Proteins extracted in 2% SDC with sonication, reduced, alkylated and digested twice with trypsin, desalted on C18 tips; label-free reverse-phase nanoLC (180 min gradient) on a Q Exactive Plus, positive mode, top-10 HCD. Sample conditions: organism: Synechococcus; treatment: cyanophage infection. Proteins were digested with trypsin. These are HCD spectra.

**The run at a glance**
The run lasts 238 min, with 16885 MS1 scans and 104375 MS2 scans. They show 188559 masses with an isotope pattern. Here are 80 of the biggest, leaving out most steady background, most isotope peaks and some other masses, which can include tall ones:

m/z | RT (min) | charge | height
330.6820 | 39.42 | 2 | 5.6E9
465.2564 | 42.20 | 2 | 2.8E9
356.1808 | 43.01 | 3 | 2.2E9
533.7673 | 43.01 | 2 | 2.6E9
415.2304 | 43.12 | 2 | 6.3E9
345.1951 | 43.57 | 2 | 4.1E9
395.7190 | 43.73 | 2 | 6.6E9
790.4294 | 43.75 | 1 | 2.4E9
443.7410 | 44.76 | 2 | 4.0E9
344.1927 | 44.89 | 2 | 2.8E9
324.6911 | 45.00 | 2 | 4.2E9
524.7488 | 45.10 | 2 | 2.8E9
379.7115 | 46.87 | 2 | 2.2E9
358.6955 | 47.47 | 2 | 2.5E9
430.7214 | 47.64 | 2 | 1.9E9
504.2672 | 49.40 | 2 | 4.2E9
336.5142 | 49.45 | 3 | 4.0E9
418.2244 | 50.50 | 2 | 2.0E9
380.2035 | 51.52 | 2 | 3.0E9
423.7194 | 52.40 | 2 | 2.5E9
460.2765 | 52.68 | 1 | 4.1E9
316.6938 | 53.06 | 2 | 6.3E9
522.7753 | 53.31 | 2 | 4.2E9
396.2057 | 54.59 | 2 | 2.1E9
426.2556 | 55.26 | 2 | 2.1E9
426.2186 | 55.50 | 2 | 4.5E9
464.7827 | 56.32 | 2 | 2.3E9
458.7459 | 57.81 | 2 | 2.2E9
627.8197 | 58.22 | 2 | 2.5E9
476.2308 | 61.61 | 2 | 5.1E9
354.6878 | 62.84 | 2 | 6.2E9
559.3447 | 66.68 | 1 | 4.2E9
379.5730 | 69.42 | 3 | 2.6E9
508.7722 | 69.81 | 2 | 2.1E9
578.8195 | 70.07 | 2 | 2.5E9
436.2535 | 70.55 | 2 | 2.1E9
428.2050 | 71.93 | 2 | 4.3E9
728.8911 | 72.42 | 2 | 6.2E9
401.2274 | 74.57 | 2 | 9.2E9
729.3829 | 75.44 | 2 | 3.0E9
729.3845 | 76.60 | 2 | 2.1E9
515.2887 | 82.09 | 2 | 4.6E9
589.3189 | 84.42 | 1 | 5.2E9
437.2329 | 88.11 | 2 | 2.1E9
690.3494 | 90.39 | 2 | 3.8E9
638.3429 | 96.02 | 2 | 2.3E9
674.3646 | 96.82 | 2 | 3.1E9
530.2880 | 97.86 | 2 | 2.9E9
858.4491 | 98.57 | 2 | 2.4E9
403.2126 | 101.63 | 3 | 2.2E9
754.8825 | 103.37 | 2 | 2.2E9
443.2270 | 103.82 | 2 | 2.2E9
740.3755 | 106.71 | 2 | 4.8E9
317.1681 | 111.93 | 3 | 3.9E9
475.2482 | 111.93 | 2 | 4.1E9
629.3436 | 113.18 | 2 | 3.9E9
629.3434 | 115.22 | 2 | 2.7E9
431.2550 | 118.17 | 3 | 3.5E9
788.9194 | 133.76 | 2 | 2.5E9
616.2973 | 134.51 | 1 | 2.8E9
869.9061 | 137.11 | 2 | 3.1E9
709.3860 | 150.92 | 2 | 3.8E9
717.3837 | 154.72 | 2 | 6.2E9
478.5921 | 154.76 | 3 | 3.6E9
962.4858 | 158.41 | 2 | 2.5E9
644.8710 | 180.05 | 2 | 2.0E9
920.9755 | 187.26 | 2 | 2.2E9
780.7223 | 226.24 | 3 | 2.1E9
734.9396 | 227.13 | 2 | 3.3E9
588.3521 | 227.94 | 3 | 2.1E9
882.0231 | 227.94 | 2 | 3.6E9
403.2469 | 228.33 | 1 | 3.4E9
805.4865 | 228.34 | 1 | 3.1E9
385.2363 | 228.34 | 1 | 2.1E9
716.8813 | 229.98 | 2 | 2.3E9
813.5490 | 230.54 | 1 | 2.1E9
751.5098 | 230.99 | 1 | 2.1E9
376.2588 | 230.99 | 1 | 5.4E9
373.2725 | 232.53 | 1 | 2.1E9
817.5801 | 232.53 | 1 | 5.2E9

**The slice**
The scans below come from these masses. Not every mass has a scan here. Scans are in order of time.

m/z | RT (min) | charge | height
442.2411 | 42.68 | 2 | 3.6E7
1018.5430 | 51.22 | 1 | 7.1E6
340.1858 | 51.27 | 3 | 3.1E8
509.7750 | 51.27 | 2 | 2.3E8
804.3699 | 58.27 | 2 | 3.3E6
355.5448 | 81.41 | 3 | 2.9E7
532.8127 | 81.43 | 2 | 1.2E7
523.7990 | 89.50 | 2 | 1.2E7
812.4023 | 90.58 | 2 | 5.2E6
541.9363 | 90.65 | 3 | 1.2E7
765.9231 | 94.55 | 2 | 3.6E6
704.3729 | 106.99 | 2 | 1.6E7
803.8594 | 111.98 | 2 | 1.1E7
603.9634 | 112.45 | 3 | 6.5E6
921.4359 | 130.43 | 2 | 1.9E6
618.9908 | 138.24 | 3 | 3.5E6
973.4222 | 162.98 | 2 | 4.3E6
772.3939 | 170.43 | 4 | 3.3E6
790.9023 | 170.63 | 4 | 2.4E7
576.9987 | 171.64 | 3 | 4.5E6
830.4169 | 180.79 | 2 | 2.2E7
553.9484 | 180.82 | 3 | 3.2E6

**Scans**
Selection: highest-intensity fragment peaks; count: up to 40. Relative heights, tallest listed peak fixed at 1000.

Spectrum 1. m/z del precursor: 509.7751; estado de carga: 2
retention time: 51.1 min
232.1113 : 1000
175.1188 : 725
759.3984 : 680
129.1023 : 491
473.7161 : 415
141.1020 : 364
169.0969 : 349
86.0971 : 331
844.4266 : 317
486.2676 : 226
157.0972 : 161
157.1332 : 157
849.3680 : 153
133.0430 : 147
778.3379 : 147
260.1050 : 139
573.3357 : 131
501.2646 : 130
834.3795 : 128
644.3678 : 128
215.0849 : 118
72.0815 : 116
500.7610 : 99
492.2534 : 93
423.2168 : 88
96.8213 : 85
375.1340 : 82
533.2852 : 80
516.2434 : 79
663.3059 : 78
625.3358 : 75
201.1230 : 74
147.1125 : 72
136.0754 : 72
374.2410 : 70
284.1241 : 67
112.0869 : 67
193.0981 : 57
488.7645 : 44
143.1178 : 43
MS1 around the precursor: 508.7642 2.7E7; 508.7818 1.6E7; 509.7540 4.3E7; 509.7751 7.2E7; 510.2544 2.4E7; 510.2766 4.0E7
Fragment assignments: Imm-V 72.0815; Imm-R-NH3 112.0869; a2 129.1023; Imm-Y 136.0754; b2 157.0972; y1 175.1188; y7-NH3 2+ 423.2168; y4 486.2676; prec-NH3 2+ 501.2646; b5 533.2852; y5-NH3 625.3358; b8 844.4266
First choice: GVGYRPVDR, probable, 90%

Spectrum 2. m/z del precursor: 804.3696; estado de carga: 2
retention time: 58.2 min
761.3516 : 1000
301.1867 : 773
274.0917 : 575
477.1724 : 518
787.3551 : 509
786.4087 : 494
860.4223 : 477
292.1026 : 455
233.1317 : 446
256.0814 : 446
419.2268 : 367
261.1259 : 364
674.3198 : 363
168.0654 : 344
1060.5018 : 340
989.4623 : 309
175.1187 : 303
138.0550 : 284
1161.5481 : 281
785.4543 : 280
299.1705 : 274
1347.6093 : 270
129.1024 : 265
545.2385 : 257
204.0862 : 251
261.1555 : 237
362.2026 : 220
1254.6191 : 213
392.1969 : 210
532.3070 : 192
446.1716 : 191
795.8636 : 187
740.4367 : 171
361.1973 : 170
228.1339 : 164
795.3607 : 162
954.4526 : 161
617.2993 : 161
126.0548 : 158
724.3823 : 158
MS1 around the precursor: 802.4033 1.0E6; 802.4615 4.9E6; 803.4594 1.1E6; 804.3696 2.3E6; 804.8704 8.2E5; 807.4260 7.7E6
Fragment assignments: none
First choice: none found

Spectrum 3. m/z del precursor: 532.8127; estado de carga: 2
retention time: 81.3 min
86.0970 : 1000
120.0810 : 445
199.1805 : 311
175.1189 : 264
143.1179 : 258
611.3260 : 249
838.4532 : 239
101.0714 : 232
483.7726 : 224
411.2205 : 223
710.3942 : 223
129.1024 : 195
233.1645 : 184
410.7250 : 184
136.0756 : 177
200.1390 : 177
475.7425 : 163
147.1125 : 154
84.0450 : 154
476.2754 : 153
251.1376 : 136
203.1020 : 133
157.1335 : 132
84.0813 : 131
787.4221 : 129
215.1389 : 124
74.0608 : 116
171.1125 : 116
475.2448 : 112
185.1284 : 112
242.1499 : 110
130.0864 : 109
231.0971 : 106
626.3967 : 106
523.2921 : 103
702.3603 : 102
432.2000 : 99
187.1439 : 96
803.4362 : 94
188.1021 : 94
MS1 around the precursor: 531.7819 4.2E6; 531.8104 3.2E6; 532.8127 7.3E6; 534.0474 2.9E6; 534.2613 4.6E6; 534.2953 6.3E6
Fragment assignments: Imm-E-H2O 84.0450; Imm-L/I 86.0970; Imm-Q 101.0714; y1 175.1189; a2 199.1805; y7-H2O 2+ 410.7250; y7-NH3 2+ 411.2205; y8 2+ 476.2754; y5 611.3260; y6 710.3942; y7 838.4532
First choice: LLQVGHIER, probable, 90%; alternatively LQLVLAHDR, unlikely, 5%
Another sequence also explains some of the peaks.

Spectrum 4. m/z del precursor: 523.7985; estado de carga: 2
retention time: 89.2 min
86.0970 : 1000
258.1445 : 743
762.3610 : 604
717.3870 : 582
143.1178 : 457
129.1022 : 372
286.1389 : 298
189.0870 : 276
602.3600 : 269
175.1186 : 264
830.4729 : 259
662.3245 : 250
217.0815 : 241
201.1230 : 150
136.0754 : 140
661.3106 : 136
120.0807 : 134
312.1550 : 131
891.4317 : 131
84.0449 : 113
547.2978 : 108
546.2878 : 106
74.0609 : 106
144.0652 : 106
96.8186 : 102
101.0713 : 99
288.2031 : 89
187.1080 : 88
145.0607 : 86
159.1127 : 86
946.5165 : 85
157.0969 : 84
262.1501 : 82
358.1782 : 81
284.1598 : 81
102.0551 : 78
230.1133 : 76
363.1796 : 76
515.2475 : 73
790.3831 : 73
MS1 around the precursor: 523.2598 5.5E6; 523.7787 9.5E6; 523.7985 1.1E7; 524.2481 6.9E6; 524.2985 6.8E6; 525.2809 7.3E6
Fragment assignments: Imm-T 74.0609; Imm-E-H2O 84.0449; Imm-L/I 86.0970; Imm-E 102.0551; y1-H2O 129.1022; a2 159.1127; b2 187.1080; y2-NH3 201.1230; y10 946.5165
First choice: VSGETIGALAK as its M+1 isotope, possible, 45%

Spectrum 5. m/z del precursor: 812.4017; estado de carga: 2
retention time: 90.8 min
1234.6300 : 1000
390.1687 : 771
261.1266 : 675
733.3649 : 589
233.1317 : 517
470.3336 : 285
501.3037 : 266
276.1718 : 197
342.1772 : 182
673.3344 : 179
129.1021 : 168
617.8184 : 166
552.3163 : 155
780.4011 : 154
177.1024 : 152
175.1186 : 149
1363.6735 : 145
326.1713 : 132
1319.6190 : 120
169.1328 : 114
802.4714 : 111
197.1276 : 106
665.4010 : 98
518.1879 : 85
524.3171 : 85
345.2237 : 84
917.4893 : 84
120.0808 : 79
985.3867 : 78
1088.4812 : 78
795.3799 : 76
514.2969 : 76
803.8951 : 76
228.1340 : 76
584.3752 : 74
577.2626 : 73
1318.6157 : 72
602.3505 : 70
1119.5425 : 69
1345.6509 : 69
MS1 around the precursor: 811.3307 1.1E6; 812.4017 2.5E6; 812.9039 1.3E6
Fragment assignments: y1-H2O 129.1021; b2-CH4SO 197.1276; a2 233.1317; b2 261.1266; b3-CH4SO 326.1713; b3 390.1687; y4 501.3037; y5 602.3505; y11 2+ 617.8184; y12-H2O 2+ 673.3344; prec-CH4SO 2+ 780.4011; y7 802.4714; y8 917.4893; y11 1234.6300; y12-H2O 1345.6509; y12 1363.6735
First choice: M[Oxidation]IEPGYDSLTPEKK, probable, 90%

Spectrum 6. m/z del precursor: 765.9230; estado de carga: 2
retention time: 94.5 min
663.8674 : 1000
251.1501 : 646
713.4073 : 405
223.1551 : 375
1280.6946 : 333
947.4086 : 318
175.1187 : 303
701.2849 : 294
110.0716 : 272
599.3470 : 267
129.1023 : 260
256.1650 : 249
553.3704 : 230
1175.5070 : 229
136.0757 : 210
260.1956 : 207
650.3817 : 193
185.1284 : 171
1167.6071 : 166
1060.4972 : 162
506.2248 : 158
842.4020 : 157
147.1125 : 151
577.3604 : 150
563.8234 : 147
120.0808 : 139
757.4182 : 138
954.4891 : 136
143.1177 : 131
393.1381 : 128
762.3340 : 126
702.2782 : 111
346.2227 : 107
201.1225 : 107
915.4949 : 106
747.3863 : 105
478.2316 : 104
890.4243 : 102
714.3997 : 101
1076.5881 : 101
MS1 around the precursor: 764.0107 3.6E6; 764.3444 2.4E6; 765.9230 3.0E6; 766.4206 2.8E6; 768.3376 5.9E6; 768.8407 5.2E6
Fragment assignments: Imm-H 110.0716; a2 223.1551; b2 251.1501; b3-H2O 346.2227; b10 2+ 563.8234; b5 577.3604; b11 2+ 599.3470; b12 2+ 663.8674; b13 2+ 713.4073; y9 954.4891; y11 1167.6071; y12 1280.6946
First choice: HLLGRPPINQAEVS, confident, 99%

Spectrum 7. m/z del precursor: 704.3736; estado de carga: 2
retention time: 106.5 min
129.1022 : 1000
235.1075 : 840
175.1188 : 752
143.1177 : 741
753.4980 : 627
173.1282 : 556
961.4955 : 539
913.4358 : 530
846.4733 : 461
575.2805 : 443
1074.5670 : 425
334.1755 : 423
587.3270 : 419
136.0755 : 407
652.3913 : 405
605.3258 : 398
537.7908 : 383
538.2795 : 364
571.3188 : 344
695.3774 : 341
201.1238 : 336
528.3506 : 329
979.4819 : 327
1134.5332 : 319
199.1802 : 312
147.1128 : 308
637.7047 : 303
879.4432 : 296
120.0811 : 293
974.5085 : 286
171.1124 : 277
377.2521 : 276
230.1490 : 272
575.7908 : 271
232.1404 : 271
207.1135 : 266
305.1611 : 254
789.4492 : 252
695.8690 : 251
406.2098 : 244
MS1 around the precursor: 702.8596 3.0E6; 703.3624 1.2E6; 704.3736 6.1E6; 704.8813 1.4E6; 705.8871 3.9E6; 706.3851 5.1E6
Fragment assignments: Imm-Y 136.0755; y1 175.1188; a2 207.1135; y2 232.1404; b2 235.1075; b3 334.1755; y10 2+ 537.7908; y11 2+ 587.3270; y6 652.3913; prec-H2O 2+ 695.3774; prec-NH3 2+ 695.8690; y7 789.4492; y8 846.4733; y9 961.4955
First choice: YAVLDGHGLLHGR, probable, 90%

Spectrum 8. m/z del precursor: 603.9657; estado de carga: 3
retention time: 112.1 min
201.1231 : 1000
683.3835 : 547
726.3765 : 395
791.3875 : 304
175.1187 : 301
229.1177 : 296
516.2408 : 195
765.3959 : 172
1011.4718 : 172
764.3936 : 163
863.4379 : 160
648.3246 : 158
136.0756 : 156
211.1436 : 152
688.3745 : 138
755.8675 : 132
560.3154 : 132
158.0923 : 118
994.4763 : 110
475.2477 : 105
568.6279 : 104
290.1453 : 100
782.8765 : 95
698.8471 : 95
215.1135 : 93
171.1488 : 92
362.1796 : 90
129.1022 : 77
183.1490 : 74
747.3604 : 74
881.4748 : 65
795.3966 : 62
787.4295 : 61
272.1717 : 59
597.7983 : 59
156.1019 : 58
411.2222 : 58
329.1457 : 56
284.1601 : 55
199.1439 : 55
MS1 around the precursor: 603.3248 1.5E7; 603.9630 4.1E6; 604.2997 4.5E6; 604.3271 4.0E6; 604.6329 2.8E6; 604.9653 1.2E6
Fragment assignments: y1-NH3 158.0923; y1 175.1187; PI-CO internal 183.1490; a2 201.1231; PI internal 211.1436; b2 229.1177; y2 290.1453; y4 516.2408; y10 2+ 597.7983; y11 2+ 648.3246; y12 2+ 698.8471; y6 726.3765; y13-NH3 2+ 747.3604; y13 2+ 755.8675; y14-NH3 2+ 782.8765; y14 2+ 791.3875; y7 863.4379; y8 994.4763
First choice: DIANTTTVMHPIPEDR, confident, 99%

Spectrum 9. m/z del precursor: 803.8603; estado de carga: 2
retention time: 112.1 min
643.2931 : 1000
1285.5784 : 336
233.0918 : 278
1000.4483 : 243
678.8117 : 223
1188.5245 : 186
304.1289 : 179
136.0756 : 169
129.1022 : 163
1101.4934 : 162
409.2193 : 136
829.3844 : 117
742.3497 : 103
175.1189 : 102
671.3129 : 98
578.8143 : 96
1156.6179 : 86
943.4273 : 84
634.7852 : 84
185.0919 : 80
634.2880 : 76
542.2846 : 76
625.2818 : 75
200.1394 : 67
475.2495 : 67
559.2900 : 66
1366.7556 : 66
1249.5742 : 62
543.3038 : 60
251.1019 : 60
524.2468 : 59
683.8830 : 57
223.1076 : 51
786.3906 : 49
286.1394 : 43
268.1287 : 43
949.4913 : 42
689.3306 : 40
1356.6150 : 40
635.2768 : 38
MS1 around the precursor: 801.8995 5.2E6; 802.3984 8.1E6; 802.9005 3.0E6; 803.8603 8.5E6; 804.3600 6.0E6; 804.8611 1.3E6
Fragment assignments: none
First choice: unidentified

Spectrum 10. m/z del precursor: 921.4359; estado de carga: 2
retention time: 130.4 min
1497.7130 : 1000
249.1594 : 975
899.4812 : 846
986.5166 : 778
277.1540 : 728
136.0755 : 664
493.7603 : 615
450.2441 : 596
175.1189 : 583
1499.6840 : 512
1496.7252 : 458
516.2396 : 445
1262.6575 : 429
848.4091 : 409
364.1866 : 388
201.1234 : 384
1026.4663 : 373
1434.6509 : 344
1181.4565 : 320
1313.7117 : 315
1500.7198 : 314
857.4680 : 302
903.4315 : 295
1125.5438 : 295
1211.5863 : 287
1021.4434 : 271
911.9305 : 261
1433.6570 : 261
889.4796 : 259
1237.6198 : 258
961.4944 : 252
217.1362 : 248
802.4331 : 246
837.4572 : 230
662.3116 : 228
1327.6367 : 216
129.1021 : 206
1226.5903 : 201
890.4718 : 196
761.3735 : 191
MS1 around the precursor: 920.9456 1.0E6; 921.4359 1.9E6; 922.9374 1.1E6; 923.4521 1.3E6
Fragment assignments: y1 175.1189; a2 201.1234; y4 516.2396; y8 1026.4663; y9 1125.5438; y10 1226.5903; y11 1327.6367
First choice: DIANTTTVM[Dioxidation]HPIPEDR, possible, 40%

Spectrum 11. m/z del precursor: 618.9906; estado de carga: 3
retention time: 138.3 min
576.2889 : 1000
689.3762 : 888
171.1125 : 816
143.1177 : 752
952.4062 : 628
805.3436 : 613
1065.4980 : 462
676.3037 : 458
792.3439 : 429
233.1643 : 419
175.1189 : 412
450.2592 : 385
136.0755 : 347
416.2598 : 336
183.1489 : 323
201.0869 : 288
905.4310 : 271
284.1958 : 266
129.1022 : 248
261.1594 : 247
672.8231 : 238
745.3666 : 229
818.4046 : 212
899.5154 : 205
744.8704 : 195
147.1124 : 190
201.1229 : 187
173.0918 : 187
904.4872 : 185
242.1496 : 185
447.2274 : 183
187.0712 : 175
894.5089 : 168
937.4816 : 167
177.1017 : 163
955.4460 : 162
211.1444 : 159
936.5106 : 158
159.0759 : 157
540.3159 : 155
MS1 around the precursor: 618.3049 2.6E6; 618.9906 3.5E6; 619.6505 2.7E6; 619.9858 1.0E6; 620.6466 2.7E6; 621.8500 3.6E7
Fragment assignments: y1 175.1189; GLA internal 242.1496; y4 416.2598; y8 2+ 450.2592; b5 540.3159; y5 576.2889; y6 689.3762; y8 899.5154; b10 955.4460
First choice: IAQQVGGEN[Deamidated]GPIIC[Carbamidomethyl]GLAR as its M+1 isotope, probable, 90%

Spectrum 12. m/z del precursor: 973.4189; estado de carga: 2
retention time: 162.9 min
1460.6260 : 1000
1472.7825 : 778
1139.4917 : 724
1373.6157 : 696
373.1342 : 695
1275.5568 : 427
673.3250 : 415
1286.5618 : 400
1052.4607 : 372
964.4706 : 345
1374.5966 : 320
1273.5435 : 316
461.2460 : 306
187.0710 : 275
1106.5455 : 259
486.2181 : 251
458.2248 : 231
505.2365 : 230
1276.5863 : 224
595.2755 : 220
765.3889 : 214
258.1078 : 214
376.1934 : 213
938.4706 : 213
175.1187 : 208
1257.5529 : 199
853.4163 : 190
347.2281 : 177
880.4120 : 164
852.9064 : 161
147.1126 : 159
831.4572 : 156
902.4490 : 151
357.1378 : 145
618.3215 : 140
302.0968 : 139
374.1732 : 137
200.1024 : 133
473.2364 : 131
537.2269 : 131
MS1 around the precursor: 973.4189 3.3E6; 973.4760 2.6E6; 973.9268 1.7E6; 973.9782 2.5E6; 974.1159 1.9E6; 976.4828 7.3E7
Fragment assignments: y1 175.1187; b2 187.0710; b3 258.1078; DAD internal 302.0968; b4 373.1342; y3 376.1934; a5 458.2248; b5 486.2181; y4 505.2365; y5 618.3215; y6 765.3889; y7 880.4120; y9 1052.4607; y10 1139.4917; y11 1286.5618; y13 1460.6260
First choice: ADADISSFSGDDFLENSR, probable, 90%

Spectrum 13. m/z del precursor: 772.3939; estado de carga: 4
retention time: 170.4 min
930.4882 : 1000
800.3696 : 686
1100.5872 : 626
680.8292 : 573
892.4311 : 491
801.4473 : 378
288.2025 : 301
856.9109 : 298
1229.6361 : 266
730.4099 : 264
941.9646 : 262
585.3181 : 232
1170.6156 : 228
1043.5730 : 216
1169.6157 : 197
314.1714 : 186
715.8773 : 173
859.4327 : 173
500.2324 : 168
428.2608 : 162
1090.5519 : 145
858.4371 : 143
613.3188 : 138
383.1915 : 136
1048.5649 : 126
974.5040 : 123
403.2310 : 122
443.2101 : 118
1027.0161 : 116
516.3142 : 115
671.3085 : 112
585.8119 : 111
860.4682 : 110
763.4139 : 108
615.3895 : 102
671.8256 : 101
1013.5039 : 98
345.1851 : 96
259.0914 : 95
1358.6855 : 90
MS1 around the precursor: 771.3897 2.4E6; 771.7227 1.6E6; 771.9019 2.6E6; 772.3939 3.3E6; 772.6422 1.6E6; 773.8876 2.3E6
Fragment assignments: none
First choice: no peptide assigned

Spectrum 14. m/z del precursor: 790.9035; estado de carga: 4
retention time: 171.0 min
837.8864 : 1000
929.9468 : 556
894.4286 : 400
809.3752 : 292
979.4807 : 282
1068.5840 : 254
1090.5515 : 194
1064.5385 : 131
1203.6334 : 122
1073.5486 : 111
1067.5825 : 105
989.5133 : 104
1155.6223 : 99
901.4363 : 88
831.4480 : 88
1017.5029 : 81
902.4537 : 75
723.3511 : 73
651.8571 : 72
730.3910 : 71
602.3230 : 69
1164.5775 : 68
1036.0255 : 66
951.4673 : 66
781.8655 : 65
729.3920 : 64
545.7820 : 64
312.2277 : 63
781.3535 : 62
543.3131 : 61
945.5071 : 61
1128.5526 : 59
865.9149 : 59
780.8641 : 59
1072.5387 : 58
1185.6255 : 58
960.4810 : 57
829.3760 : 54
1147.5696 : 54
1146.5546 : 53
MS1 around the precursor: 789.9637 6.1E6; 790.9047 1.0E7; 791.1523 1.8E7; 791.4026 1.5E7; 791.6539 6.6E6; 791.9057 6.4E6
Fragment assignments: b6 543.3131; y11 2+ 723.3511; y12 2+ 780.8641; y13 2+ 809.3752; y14-NH3 2+ 829.3760; y6 831.4480; y14 2+ 837.8864; y15 2+ 894.4286; y16 2+ 929.9468; y7 960.4810; y17 2+ 979.4807; y18 2+ 1036.0255; y19 2+ 1064.5385; b11-H2O 1072.5387; b11 1090.5515; y20 2+ 1128.5526; b12-H2O 1185.6255; b12 1203.6334
First choice: ALTTGVQYAQGLVALGGDDEQLEK[Carbamidomethyl]DNNKR, unlikely, 30%; alternatively ALTTGVQYAQGLVALGGDDEQLEKDNNK[Carbamidomethyl]R, unlikely, 30%; alternatively ALTTGVQYAQGLVALGGDDEQLEKD[Carbamidomethyl]NNKR, unlikely, 10%
Positional isomers that this scan does not fully resolve.

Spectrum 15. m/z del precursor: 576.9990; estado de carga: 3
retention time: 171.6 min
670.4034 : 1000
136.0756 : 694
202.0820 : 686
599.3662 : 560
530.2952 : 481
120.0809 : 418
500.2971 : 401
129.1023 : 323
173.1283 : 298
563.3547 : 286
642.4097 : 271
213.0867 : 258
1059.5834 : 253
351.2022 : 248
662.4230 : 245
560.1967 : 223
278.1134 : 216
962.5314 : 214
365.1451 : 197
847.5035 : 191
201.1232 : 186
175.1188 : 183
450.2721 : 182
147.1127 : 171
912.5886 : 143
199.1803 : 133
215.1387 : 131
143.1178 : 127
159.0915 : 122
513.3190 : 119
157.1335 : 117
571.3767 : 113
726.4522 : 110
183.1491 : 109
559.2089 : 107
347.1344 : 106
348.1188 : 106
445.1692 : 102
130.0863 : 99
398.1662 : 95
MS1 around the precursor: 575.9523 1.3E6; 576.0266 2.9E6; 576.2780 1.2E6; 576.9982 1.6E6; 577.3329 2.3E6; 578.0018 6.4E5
Fragment assignments: Imm-F 120.0809; y1-H2O 129.1023; y1-NH3 130.0863; y1 147.1127; PD internal 213.0867; y3 351.2022; PDGQ internal 398.1662; y4 450.2721; b4 500.2971; y10 2+ 530.2952; y5 563.3547; b5 599.3662; a6 642.4097; y6 662.4230; b6 670.4034; y8 847.5035; y9 962.5314; y10 1059.5834
First choice: RPFVVAPDGQVLVGFK, confident, 99%

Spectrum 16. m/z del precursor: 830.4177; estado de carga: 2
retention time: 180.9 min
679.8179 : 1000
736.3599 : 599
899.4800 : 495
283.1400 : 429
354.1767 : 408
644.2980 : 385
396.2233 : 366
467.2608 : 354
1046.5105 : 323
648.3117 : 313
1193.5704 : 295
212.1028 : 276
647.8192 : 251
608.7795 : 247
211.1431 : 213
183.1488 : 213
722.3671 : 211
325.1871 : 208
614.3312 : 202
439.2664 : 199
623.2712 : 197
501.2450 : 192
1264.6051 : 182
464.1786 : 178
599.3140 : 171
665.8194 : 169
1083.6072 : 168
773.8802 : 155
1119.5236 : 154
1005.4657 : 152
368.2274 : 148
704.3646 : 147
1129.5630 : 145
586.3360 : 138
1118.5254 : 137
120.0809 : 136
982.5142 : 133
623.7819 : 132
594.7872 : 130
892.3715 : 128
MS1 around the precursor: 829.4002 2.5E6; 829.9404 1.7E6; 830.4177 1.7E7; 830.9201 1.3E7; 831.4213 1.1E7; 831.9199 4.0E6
Fragment assignments: Imm-F 120.0809; a2 183.1488; b2 211.1431; PN internal 212.1028; PNA internal 283.1400; b3 325.1871; PNAA internal 354.1767; a4 368.2274; b4 396.2233; a5 439.2664; b5 467.2608; PNAAF internal 501.2450; a6 586.3360; b12 2+ 608.7795; b6 614.3312; b13 2+ 644.2980; PNAAFF internal 648.3117; b14 2+ 679.8179; b15 2+ 736.3599; y16 2+ 773.8802; y11-CH4SO 982.5142; y11 1046.5105; y12 1193.5704; y13 1264.6051
First choice: LPNAAFFGGM[Oxidation]GHAALLG, probable, 95%

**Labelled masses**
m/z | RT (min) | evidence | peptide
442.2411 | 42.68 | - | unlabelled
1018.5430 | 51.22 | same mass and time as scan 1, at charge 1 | GVGYRPVDR
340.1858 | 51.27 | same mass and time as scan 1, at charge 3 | GVGYRPVDR
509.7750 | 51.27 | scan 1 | GVGYRPVDR
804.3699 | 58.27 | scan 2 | unlabelled
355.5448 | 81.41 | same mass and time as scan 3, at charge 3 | LLQVGHIER
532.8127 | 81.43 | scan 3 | LLQVGHIER
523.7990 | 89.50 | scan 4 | VSGETIGALAK as its M+1 isotope (only a guess)
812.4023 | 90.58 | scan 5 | M[Oxidation]IEPGYDSLTPEKK
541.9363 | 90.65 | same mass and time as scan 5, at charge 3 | M[Oxidation]IEPGYDSLTPEKK
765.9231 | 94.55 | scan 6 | HLLGRPPINQAEVS
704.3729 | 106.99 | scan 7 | YAVLDGHGLLHGR
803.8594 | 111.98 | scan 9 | unlabelled
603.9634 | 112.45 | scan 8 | DIANTTTVMHPIPEDR
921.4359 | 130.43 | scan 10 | DIANTTTVM[Dioxidation]HPIPEDR (only a guess)
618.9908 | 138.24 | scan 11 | IAQQVGGEN[Deamidated]GPIIC[Carbamidomethyl]GLAR as its M+1 isotope
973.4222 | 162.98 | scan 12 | ADADISSFSGDDFLENSR
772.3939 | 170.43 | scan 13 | unlabelled
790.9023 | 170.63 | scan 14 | ALTTGVQYAQGLVALGGDDEQLEK[Carbamidomethyl]DNNKR (only a guess)
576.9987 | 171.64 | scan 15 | RPFVVAPDGQVLVGFK
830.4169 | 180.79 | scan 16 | LPNAAFFGGM[Oxidation]GHAALLG
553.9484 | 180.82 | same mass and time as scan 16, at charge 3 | LPNAAFFGGM[Oxidation]GHAALLG